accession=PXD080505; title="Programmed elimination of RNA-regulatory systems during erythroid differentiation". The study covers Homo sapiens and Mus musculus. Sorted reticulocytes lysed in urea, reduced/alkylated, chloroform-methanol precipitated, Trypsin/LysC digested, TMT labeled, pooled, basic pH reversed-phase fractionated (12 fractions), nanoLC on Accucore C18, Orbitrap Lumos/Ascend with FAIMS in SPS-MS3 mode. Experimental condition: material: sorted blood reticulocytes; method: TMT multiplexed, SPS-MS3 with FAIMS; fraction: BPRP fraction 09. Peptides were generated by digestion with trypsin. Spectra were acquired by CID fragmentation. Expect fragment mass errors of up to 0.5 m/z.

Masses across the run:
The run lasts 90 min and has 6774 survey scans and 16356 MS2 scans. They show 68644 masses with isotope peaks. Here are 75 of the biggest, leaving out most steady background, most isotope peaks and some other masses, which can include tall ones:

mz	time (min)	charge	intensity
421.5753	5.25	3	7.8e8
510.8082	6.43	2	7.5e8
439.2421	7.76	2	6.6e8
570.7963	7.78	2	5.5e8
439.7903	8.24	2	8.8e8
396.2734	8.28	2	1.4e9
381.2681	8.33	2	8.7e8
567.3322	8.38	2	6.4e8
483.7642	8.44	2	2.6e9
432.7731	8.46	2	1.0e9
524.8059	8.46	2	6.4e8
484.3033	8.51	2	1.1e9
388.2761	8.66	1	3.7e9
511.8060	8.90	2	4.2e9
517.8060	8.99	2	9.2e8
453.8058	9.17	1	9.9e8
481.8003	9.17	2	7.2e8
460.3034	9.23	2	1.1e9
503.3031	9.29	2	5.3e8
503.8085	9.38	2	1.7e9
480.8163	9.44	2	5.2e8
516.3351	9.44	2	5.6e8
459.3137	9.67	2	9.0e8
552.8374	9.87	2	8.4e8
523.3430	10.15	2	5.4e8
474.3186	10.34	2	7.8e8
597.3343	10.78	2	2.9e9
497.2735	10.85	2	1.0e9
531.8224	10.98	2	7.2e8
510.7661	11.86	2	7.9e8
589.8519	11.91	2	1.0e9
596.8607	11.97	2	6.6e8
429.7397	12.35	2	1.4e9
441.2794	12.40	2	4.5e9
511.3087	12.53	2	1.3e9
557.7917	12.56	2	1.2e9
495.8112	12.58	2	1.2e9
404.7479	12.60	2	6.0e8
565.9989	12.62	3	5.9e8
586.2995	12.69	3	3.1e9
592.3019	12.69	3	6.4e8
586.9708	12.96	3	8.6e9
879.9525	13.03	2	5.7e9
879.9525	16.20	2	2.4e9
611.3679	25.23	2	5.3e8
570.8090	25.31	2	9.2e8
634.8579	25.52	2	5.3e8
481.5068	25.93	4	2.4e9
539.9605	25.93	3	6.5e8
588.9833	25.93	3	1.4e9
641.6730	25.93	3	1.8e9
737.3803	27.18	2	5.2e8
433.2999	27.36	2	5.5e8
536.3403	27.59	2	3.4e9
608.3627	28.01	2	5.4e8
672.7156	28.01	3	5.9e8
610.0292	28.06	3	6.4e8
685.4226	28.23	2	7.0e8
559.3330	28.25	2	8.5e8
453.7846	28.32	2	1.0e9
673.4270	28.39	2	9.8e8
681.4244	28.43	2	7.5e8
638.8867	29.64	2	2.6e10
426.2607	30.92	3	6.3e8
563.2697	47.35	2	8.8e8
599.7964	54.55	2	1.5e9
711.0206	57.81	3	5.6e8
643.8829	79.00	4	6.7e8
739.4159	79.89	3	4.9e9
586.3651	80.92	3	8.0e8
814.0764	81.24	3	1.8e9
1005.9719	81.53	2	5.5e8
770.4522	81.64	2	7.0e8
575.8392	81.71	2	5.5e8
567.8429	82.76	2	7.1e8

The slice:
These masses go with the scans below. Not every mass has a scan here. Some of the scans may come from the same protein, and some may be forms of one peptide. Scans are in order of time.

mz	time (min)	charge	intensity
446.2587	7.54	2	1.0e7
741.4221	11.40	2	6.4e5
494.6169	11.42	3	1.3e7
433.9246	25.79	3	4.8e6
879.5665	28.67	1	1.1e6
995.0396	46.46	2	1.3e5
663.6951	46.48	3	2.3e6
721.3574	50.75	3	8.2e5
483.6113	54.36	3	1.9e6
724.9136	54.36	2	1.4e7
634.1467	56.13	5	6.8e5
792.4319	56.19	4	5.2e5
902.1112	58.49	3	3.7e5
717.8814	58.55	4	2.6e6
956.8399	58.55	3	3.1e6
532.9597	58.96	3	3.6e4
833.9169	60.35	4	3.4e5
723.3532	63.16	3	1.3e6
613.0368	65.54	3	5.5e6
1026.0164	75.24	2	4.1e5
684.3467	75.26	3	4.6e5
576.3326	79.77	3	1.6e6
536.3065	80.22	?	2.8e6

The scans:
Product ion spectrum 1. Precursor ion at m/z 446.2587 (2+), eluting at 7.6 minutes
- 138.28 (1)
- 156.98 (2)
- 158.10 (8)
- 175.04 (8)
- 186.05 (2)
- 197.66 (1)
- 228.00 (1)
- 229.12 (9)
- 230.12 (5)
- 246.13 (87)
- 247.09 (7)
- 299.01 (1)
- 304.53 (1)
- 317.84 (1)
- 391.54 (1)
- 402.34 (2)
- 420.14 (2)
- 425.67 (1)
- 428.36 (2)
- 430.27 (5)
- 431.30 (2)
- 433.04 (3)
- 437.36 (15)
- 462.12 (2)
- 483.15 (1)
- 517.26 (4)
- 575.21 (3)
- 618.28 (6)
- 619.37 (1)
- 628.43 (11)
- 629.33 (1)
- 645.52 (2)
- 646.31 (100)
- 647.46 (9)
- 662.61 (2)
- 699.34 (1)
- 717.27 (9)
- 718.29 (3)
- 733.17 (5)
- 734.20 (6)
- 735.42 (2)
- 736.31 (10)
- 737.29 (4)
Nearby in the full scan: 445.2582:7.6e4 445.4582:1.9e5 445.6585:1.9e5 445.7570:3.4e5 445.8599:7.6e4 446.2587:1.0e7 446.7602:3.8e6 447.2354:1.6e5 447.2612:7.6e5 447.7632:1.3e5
Interpreted peaks: no assignments
Candidate peptides: no reliable match

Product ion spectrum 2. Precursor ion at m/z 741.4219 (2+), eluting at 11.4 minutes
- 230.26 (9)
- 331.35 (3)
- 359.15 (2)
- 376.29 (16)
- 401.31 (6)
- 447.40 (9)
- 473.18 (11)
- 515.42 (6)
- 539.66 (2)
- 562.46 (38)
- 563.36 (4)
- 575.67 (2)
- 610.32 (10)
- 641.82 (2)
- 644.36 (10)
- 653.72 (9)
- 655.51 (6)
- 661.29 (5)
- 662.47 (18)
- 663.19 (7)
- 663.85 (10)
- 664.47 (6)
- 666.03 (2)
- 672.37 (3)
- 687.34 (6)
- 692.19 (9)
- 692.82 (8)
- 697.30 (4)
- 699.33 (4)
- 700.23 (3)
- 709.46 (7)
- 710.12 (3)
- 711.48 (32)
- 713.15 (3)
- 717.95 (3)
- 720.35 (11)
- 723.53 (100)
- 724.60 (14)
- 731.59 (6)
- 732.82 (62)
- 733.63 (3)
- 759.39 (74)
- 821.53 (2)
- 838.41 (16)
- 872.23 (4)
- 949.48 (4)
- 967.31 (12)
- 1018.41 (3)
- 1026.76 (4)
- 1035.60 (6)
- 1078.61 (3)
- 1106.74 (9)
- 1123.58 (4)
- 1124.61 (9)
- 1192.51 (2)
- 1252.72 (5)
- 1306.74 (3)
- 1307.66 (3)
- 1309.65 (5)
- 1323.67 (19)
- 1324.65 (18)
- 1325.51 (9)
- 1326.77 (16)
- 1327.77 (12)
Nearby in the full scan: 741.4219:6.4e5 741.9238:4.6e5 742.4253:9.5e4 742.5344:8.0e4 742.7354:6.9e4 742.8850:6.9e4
Interpreted peaks:
376.29 → y1
447.40 → y2
610.32 → y3
723.53 → y4
838.41 → y5
967.31 → y6
1123.58 → y7
562.46 → y7(2+)
359.15 → b1
515.42 → b2
644.36 → b3
759.39 → b4
1035.60 → b6
821.53 → y5-17
949.48 → y6-18
1018.41 → b6-17
331.35 → a1
1078.61 → a7
1106.74 → b7 or y7-17
732.82 → p-18(2+)
724.60 → y4 iso1
Candidate peptides:
- (tmt)-EREDLYAK(tmt)	99%
Protein: Early endosome antigen 1 (Eea1, Q8BL66)

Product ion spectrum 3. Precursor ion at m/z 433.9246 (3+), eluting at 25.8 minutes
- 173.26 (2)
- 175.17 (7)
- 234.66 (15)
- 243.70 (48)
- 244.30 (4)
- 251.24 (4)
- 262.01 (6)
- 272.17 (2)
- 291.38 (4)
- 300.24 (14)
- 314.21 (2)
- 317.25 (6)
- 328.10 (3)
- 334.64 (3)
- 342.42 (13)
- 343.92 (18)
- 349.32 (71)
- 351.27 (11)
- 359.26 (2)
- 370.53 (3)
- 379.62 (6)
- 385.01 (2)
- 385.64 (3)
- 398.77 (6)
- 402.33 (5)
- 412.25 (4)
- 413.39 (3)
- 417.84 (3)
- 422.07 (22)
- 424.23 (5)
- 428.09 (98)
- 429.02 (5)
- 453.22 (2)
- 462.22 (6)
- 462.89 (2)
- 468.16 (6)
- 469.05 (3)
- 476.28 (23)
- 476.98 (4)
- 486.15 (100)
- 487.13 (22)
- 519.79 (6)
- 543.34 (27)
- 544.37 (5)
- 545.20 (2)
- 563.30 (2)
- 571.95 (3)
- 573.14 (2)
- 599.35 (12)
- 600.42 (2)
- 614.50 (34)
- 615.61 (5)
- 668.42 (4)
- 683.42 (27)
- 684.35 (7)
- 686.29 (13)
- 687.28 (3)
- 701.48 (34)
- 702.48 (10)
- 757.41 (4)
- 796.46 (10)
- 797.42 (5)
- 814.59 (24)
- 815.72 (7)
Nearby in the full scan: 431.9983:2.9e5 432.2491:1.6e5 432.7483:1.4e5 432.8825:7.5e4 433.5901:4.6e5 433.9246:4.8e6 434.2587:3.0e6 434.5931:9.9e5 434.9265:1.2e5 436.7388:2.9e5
Interpreted peaks:
349.32 → y3
486.15 → y4
243.70 → y4(2+)
599.35 → y5
300.24 → y5(2+)
686.29 → y6
343.92 → y6(2+)
757.41 → y7
317.25 → b1
543.34 → b3
614.50 → b4
701.48 → b5
351.27 → b5(2+)
814.59 → b6
476.28 → b7(2+)
683.42 → b5-18
342.42 → b5-18(2+)
796.46 → b6-18
402.33 → a2
428.09 → p-18(3+)
487.13 → y4 iso1
544.37 → b3 iso1
600.42 → y5 iso1
615.61 → b4 iso1
684.35 → b5-18 iso1
687.28 → y6 iso1
702.48 → b5 iso1
797.42 → b6-18 iso1
815.72 → b6 iso1
Candidate peptides:
- (tmt)-SLLASLHSSR	99%
Protein: E3 ubiquitin-protein ligase UBR4 (Ubr4, A2AN08)

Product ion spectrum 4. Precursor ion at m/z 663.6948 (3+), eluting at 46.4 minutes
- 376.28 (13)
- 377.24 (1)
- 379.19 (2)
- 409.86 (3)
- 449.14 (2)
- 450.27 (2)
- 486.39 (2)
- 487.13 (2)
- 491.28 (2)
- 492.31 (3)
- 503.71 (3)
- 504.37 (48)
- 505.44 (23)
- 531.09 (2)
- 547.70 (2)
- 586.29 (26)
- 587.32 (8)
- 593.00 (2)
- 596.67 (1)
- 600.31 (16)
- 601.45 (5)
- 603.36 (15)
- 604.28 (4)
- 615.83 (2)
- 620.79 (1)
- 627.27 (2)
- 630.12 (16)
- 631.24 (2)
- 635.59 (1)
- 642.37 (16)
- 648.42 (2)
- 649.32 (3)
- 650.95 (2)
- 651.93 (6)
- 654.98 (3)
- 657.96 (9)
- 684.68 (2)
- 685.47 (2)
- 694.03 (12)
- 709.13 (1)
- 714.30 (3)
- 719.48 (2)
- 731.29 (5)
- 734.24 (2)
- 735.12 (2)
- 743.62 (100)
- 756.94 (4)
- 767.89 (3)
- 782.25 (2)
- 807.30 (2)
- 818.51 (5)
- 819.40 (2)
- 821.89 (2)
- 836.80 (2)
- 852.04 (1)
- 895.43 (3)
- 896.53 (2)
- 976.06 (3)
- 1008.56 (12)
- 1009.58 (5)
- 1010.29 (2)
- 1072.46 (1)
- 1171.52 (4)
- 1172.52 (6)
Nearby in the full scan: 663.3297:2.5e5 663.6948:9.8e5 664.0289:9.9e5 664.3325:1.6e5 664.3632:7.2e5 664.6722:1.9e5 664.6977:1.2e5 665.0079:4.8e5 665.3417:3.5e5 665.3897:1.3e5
Interpreted peaks:
376.28 → y1
504.37 → y2
603.36 → y3
818.51 → y5
409.86 → y5(2+)
895.43 → b7
1008.56 → b8
1171.52 → b9
586.29 → b9(2+)
630.12 → b10(2+)
694.03 → b11(2+)
743.62 → b12(2+)
657.96 → p-18(3+)
377.24 → y1 iso1
604.28 → y3 iso1
819.40 → y5 iso1
896.53 → b7 iso1
1009.58 → b8 iso1
Candidate peptides:
- (tmt)-GFSSDTALYSQVQK(tmt)	99%
Protein: Docking protein 1 (Dok1, P97465)

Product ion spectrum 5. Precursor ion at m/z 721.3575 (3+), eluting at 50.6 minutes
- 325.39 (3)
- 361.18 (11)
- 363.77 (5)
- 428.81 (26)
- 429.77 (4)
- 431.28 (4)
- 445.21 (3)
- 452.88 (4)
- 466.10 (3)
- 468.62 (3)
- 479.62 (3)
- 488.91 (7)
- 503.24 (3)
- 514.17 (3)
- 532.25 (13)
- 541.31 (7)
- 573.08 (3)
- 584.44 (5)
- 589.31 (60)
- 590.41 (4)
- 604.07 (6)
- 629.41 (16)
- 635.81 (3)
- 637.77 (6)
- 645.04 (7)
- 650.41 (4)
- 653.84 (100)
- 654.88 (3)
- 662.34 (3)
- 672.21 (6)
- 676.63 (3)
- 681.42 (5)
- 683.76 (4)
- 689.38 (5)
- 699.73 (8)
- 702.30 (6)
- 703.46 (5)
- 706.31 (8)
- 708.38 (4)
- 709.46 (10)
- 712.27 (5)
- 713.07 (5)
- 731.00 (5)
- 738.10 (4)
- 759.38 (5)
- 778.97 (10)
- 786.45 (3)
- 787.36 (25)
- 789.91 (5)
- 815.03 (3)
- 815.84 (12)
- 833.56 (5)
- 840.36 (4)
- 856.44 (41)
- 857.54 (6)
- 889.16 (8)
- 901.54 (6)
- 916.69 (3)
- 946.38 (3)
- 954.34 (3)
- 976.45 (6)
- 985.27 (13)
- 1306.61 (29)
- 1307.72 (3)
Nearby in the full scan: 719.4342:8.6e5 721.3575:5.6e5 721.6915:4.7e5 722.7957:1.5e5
Interpreted peaks:
532.25 → y4
589.31 → y5
759.38 → y7
856.44 → y8
428.81 → y8(2+)
901.54 → y17(2+)
361.18 → b1
629.41 → b4
976.45 → b7
1306.61 → b10
653.84 → b10(2+)
731.00 → b12(2+)
787.36 → b13(2+)
708.38 → b5-18
590.41 → y5 iso1
857.54 → y8 iso1
1307.72 → b10 iso1
Candidate peptides:
- (tmt)-MPGNPYSSNEPGIGPLM(ox)R	99%
Protein: E3 ubiquitin-protein ligase UBR4 (Ubr4, A2AN08)

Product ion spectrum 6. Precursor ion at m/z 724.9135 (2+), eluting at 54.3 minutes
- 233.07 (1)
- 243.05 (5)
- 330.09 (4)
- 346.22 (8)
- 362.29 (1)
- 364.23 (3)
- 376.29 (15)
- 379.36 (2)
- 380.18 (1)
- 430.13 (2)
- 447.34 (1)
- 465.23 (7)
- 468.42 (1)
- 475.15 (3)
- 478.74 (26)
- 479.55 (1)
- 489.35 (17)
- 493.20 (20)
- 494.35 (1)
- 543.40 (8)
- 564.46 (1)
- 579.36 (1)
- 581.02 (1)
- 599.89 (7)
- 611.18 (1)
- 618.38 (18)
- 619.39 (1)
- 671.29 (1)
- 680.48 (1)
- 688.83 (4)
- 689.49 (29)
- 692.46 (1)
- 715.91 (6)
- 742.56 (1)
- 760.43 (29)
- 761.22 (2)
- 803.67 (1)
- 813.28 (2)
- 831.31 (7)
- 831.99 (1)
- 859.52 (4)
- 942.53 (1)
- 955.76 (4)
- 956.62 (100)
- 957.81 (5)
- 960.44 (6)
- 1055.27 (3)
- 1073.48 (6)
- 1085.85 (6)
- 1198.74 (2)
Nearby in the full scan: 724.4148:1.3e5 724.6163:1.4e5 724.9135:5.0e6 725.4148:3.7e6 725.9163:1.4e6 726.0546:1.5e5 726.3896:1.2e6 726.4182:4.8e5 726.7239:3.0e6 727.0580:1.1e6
Interpreted peaks:
376.29 → y1
489.35 → y2
618.38 → y3
689.49 → y4
760.43 → y5
859.52 → y6
956.62 → y7
478.74 → y7(2+)
543.40 → y8(2+)
599.89 → y9(2+)
364.23 → b3
493.20 → b4
831.31 → b8
960.44 → b9
1073.48 → b10
346.22 → b3-18
475.15 → b4-18
465.23 → a4
715.91 → p-18(2+)
494.35 → b4 iso1
619.39 → y3 iso1
957.81 → y7 iso1
Candidate peptides:
- YSLEPVAAELK(tmt)	99%
Protein: Phosphoglycerate kinase 1 (Pgk1, P09411)

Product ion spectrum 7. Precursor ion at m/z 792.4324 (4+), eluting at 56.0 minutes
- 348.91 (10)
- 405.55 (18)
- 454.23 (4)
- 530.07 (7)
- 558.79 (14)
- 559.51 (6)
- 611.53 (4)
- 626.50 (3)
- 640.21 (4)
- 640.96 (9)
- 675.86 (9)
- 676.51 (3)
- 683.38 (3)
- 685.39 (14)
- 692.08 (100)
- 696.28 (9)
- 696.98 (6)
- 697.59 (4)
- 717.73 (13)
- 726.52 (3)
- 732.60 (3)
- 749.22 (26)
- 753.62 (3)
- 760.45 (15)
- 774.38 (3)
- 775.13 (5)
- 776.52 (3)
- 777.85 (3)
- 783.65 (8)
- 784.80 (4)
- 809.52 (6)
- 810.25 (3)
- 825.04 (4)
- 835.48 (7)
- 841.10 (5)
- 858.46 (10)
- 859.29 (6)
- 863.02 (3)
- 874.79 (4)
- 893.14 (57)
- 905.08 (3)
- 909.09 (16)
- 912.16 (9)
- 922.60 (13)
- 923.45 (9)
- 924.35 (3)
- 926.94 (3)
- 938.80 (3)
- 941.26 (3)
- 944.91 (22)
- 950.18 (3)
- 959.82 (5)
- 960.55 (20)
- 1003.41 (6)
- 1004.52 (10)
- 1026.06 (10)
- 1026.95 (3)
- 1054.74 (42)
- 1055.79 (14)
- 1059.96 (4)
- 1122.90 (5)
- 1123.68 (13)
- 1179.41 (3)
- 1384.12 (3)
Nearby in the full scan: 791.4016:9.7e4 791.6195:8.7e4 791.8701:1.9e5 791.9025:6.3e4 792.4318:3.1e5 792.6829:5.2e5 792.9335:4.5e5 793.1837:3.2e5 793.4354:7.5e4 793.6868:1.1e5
Interpreted peaks:
692.08 → y11(2+)
858.46 → y14(2+)
909.09 → y15(2+)
1026.06 → y17(2+)
1054.74 → y18(2+)
454.23 → b2
696.28 → b4
348.91 → b4(2+)
809.52 → b5
405.55 → b5(2+)
922.60 → b6
558.79 → b8(2+)
675.86 → b10(2+)
726.52 → b11(2+)
893.14 → b14(2+)
749.22 → y19(3+) or y12(2+)
944.91 → y16(2+) or y24-18(3+)
923.45 → b6 iso1
Candidate peptides:
- (tmt)-SHIEIIHGYATFADGPRPTVEVNGK(tmt)	99%
Protein: Glutathione reductase, mitochondrial (Gsr, P47791)

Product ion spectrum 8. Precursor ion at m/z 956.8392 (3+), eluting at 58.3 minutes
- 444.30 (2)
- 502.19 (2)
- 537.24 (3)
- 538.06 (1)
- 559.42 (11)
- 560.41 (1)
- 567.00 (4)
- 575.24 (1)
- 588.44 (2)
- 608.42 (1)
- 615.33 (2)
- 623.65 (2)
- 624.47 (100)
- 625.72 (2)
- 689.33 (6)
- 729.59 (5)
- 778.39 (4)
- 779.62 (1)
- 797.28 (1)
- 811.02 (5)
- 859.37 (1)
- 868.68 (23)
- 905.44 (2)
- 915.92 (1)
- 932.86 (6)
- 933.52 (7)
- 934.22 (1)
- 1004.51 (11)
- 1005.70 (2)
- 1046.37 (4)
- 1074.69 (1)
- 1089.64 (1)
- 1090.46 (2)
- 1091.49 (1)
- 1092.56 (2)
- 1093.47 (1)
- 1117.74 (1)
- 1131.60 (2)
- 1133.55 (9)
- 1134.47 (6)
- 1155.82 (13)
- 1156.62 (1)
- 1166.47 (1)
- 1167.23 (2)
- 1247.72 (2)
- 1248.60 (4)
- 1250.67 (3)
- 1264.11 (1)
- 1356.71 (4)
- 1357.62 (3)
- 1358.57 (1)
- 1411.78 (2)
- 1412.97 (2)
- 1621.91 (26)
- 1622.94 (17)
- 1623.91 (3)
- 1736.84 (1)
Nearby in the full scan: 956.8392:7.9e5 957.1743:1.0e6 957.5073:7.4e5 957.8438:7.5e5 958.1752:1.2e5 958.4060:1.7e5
Interpreted peaks:
537.24 → y5
778.39 → y8
1004.51 → y10
1133.55 → y11
1248.60 → y12
1621.91 → y15
1736.84 → y16
1155.82 → y19(2+)
559.42 → b3
567.00 → b6(2+)
624.47 → b7(2+)
729.59 → b9(2+)
811.02 → b10(2+)
868.68 → b11(2+)
932.86 → b12(2+)
1250.67 → b19(2+)
560.41 → b3 iso1
1005.70 → y10 iso1
1134.47 → y11 iso1
1622.94 → y15 iso1
Candidate peptides:
- (tmt)-LTDSK(tmt)EDPIYDEPEGLAPAPPR	99%
Protein: Docking protein 1 (Dok1, P97465)

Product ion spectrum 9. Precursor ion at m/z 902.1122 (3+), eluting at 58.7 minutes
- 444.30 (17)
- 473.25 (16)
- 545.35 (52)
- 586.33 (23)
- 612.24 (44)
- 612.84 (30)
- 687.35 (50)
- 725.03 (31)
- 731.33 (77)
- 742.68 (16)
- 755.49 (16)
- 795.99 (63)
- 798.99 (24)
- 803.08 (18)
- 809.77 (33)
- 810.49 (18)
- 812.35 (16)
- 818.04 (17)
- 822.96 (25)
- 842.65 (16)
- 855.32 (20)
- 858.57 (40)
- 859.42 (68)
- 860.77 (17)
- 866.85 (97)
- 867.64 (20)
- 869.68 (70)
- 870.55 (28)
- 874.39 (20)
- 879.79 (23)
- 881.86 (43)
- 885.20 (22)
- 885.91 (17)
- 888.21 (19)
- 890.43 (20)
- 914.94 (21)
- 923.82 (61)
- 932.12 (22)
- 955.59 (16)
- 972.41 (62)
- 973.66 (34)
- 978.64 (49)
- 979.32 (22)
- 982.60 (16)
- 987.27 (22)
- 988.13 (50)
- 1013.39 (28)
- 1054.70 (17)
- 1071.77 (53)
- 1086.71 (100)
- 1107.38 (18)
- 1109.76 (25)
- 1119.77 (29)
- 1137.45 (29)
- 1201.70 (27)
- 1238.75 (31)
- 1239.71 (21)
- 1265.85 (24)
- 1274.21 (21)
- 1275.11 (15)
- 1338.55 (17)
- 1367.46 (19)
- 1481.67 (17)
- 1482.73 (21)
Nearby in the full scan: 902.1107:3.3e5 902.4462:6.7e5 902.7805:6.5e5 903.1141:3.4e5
Interpreted peaks:
545.35 → y4
731.33 → y6
859.42 → y7
972.41 → y8
1086.71 → y9
612.24 → y10(2+)
1338.55 → y11
473.25 → b2
586.33 → b3
687.35 → b4
1238.75 → b8
1481.67 → b10
809.77 → b11(2+)
866.85 → b12(2+)
923.82 → b13(2+)
1137.45 → b17(2+)
1265.85 → b19(2+)
955.59 → y8-17
978.64 → b6 or b14-18(2+)
1239.71 → b8 iso1
Candidate peptides:
- (tmt)-NELTYQMEQDHNLQSVLQER	99%
Protein: ATP-dependent RNA helicase A (Dhx9, O70133)

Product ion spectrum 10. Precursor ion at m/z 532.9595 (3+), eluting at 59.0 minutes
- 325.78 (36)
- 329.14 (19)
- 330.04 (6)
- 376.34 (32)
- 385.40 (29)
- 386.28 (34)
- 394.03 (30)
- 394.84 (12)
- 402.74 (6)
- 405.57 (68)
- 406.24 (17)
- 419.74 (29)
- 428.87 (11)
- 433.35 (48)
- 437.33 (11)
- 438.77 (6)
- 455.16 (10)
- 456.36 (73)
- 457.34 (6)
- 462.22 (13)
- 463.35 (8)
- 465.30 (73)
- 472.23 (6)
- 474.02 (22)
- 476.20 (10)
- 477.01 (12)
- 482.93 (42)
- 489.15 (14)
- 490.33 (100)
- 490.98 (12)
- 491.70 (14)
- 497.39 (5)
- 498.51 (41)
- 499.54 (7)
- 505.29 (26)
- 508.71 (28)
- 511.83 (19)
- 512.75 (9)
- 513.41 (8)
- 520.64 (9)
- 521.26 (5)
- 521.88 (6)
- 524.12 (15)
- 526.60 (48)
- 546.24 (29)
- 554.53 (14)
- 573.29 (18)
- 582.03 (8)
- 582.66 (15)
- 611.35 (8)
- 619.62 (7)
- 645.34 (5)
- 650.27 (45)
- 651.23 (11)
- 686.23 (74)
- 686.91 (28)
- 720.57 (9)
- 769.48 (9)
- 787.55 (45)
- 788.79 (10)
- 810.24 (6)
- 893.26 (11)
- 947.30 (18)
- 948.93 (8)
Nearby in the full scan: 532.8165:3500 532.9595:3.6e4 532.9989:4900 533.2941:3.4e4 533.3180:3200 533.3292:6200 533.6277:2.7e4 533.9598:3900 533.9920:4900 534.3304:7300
Interpreted peaks:
376.34 → y1
433.35 → y2
490.33 → y3
650.27 → y4
325.78 → y4(2+)
810.24 → y5
405.57 → y5(2+)
456.36 → y6(2+)
329.14 → b1
573.29 → b3
787.55 → b5
554.53 → b7(2+)
611.35 → b9(2+)
472.23 → y3-18
385.40 → b5-18(2+)
465.30 → b6-18(2+)
651.23 → y4 iso1
Candidate peptides:
- (tmt)-VPFITC(cam)C(cam)GGK(tmt)	99%
Protein: E3 ubiquitin-protein ligase MIB1 (Mib1, Q80SY4)

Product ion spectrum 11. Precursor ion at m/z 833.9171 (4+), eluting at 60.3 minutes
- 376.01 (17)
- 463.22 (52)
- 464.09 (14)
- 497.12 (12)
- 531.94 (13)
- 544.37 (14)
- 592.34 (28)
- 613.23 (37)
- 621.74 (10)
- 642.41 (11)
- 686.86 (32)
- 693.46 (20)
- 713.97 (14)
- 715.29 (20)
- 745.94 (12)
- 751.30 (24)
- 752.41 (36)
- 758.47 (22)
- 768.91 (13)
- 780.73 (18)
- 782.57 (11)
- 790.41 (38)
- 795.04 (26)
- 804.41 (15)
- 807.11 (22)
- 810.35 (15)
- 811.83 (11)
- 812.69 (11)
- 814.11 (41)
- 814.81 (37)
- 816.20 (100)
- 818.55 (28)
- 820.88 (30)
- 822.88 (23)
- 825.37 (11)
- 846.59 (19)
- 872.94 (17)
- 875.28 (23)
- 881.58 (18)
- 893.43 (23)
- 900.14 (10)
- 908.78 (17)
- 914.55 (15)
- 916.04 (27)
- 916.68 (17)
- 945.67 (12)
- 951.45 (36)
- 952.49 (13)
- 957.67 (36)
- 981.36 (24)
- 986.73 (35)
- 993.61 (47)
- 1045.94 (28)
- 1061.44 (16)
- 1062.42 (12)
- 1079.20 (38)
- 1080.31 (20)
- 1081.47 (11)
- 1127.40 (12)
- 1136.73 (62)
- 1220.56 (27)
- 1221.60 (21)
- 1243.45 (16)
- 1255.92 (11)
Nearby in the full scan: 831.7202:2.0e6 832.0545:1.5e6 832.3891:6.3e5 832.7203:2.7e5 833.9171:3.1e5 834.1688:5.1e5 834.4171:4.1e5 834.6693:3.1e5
Interpreted peaks:
463.22 → y2
592.34 → y3
693.46 → y4
893.43 → y6
1061.44 → y8
816.20 → y11(2+)
872.94 → y12(2+)
981.36 → y14(2+)
1045.94 → y15(2+)
1127.40 → y16(2+)
715.29 → b5
846.59 → b6
993.61 → b7
795.04 → b12(2+)
1079.20 → b15(2+)
1136.73 → b16(2+)
1220.56 → b18(2+)
804.41 → y5-18
916.68 → y13(2+) or y20(3+)
464.09 → y2 iso1
1062.42 → y8 iso1
Candidate peptides:
- (tmt)-GEVAEMFSYEESNPK(tmt)DPAAETESK(tmt)	99%
Protein: Signal peptide peptidase (Hm13, Q9D8V0)

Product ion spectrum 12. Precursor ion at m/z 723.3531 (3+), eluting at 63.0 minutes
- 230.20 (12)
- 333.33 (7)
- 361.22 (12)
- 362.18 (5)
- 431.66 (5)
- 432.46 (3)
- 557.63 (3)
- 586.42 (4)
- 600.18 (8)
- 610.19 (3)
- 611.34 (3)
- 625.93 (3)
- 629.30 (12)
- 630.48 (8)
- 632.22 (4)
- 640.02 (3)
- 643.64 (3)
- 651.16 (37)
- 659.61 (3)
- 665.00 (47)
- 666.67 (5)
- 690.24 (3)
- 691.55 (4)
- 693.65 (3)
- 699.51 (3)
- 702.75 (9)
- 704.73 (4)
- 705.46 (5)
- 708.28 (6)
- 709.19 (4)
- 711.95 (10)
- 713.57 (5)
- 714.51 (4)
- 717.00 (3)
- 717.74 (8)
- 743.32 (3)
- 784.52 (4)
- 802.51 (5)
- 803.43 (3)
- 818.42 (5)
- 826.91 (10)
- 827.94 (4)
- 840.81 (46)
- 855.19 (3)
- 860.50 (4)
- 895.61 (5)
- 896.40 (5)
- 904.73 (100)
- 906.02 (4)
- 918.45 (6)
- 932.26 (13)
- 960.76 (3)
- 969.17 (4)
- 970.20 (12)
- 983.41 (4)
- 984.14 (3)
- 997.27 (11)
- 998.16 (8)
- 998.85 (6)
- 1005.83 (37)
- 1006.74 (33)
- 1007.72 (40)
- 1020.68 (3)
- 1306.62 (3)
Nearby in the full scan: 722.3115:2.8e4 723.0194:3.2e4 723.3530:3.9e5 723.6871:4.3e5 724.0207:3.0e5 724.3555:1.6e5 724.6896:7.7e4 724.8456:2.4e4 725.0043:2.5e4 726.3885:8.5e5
Interpreted peaks: no assignments
Candidate peptides: no confident match

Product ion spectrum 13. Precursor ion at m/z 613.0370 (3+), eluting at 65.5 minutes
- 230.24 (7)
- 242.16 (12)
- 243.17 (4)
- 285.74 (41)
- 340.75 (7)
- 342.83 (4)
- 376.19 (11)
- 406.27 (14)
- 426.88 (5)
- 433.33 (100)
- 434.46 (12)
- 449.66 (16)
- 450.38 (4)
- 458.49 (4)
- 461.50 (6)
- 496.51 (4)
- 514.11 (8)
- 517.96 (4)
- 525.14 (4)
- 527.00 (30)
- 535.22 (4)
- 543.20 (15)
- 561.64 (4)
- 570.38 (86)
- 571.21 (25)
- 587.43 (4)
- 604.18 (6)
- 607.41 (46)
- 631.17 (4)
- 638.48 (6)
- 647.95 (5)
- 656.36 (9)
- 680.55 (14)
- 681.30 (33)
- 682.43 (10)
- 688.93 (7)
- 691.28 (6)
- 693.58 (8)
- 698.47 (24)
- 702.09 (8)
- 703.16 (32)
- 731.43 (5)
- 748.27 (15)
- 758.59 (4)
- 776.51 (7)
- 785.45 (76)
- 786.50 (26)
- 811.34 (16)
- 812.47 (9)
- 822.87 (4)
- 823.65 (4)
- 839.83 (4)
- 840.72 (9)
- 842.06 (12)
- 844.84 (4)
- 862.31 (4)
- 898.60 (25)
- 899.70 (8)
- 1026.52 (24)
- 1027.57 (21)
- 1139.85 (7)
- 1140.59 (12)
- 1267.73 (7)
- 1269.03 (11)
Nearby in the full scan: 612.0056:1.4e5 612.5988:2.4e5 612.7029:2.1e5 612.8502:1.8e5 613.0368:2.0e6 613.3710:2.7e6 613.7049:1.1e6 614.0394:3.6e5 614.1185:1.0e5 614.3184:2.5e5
Interpreted peaks:
376.19 → y1
433.33 → y2
570.38 → y3
285.74 → y3(2+)
698.47 → y4
811.34 → y5
406.27 → y5(2+)
527.00 → y7(2+)
647.95 → y9(2+)
748.27 → y11(2+)
543.20 → b3
656.36 → b4
785.45 → b5
898.60 → b6
449.66 → b6(2+)
1026.52 → b7
514.11 → b7(2+)
1139.85 → b8
1267.73 → b9
703.16 → b10(2+)
731.43 → b11(2+)
681.30 → y4-17
638.48 → b4-18
607.41 → p-18(3+)
434.46 → y2 iso1
571.21 → y3 iso1
682.43 → y4-17 iso1
786.50 → b5 iso1
812.47 → y5 iso1
899.70 → b6 iso1
Candidate peptides:
- (tmt)-IAELELQLQHGK(tmt)	99%
Protein: Focadhesin (Focad, A2AKG8)

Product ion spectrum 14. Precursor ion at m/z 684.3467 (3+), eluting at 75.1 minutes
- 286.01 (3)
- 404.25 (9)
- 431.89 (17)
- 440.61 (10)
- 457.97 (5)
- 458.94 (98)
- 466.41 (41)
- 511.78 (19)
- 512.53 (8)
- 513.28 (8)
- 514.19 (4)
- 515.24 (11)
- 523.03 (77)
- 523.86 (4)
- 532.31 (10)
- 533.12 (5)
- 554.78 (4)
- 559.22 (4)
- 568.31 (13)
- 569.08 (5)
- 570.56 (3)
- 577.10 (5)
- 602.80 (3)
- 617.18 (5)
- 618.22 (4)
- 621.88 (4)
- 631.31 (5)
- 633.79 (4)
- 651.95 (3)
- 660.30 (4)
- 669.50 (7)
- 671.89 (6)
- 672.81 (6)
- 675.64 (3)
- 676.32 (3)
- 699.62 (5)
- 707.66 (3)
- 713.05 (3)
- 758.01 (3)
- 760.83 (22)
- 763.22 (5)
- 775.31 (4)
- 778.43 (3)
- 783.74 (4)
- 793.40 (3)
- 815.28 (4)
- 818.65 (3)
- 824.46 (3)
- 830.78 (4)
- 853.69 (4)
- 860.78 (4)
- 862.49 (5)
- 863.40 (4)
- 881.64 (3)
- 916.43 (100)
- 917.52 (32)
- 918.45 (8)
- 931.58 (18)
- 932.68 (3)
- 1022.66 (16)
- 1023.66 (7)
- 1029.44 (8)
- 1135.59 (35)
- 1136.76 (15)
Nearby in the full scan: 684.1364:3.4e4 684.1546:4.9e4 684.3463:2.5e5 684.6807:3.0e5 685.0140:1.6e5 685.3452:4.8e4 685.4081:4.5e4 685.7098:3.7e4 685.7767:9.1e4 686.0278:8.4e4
Interpreted peaks:
404.25 → y4
532.31 → y5
631.31 → y6
916.43 → y9
458.94 → y9(2+)
1029.44 → y10
862.49 → b5
431.89 → b5(2+)
1022.66 → b6
511.78 → b6(2+)
1135.59 → b7
760.83 → b11(2+)
824.46 → b12(2+)
515.24 → y10(2+) or y5-17
568.31 → b7(2+) or b3-17
917.52 → y9 iso1
1023.66 → b6 iso1
1136.76 → b7 iso1
Candidate peptides:
- (tmt)-LELNYC(cam)IPMGVQGGDR	90%
Protein: Sorting and assembly machinery component 50 homolog (Samm50, Q8BGH2)

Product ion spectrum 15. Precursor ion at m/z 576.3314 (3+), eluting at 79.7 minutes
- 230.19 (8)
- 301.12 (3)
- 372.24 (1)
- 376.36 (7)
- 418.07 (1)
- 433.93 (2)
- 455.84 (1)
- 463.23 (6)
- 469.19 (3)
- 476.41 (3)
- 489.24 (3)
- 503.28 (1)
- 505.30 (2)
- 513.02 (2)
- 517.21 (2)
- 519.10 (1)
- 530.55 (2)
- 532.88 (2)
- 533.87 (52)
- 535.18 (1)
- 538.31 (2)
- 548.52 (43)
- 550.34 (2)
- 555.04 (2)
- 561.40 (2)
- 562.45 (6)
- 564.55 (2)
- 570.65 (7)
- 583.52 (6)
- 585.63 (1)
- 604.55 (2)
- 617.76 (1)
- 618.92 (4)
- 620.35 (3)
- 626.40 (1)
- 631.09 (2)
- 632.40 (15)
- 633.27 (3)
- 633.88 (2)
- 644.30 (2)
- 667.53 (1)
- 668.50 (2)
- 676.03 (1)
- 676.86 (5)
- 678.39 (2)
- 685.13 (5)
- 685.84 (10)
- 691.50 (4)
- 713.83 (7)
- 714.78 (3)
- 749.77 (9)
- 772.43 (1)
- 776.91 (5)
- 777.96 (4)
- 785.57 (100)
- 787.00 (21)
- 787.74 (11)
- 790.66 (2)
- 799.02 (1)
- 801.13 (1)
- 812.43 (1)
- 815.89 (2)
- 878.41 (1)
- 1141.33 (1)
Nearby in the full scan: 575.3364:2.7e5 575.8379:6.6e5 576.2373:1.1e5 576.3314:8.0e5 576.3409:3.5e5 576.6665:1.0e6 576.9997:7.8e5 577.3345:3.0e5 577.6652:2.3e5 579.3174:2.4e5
Interpreted peaks:
376.36 → y1
463.23 → y2
562.45 → y3
548.52 → y8(2+)
678.39 → y10(2+)
713.83 → y11(2+)
301.12 → b1
632.40 → b4
583.52 → b9(2+)
570.65 → p-18(3+)
633.27 → b4 iso1
Candidate peptides:
- (tmt)-AAMEALVVEVSK(tmt) with a sodium ion in place of a proton (+21.982 Da) (unlocalised)	90%
Protein: ATP-dependent RNA helicase A (Dhx9, O70133)

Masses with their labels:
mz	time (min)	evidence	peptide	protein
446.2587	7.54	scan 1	no label	-
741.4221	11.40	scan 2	(tmt)-EREDLYAK(tmt)	Eea1
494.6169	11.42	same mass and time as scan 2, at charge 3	(tmt)-EREDLYAK(tmt)	Eea1
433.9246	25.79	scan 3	(tmt)-SLLASLHSSR	Ubr4
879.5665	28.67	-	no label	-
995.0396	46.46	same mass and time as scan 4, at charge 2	(tmt)-GFSSDTALYSQVQK(tmt)	Dok1
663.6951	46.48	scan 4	(tmt)-GFSSDTALYSQVQK(tmt)	Dok1
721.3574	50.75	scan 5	(tmt)-MPGNPYSSNEPGIGPLM(ox)R	Ubr4
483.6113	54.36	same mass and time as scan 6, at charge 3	YSLEPVAAELK(tmt)	Pgk1
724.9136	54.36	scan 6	YSLEPVAAELK(tmt)	Pgk1
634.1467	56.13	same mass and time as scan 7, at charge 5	(tmt)-SHIEIIHGYATFADGPRPTVEVNGK(tmt)	Gsr
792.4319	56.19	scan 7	(tmt)-SHIEIIHGYATFADGPRPTVEVNGK(tmt)	Gsr
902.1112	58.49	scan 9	(tmt)-NELTYQMEQDHNLQSVLQER	Dhx9
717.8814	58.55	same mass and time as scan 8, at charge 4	(tmt)-LTDSK(tmt)EDPIYDEPEGLAPAPPR	Dok1
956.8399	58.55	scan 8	(tmt)-LTDSK(tmt)EDPIYDEPEGLAPAPPR	Dok1
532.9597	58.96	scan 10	(tmt)-VPFITC(cam)C(cam)GGK(tmt)	Mib1
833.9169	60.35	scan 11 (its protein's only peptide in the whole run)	(tmt)-GEVAEMFSYEESNPK(tmt)DPAAETESK(tmt)	Hm13 (rests on one peptide)
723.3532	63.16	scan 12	no label	-
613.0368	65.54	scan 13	(tmt)-IAELELQLQHGK(tmt)	Focad
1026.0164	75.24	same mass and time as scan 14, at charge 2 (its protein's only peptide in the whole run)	(tmt)-LELNYC(cam)IPMGVQGGDR	Samm50 (rests on one peptide)
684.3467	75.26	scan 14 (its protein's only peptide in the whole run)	(tmt)-LELNYC(cam)IPMGVQGGDR	Samm50 (rests on one peptide)
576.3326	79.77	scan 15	(tmt)-AAMEALVVEVSK(tmt) with a sodium ion in place of a proton (+21.982 Da); the site is not settled	Dhx9
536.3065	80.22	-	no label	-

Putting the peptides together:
- Scans 3 and 5: 2 peptides of E3 ubiquitin-protein ligase UBR4 (Ubr4, A2AN08). These scans cover residues 2525-2534 and 4364-4381 of its 5180 residues.
- Scans 4 and 8: 2 peptides of Docking protein 1 (Dok1, P97465). These scans cover residues 352-373 and 442-455 of its 482 residues.
- Scans 9 and 15: 2 peptides of ATP-dependent RNA helicase A (Dhx9, O70133). These scans cover residues 368-387 and 1106-1117 of its 1380 residues.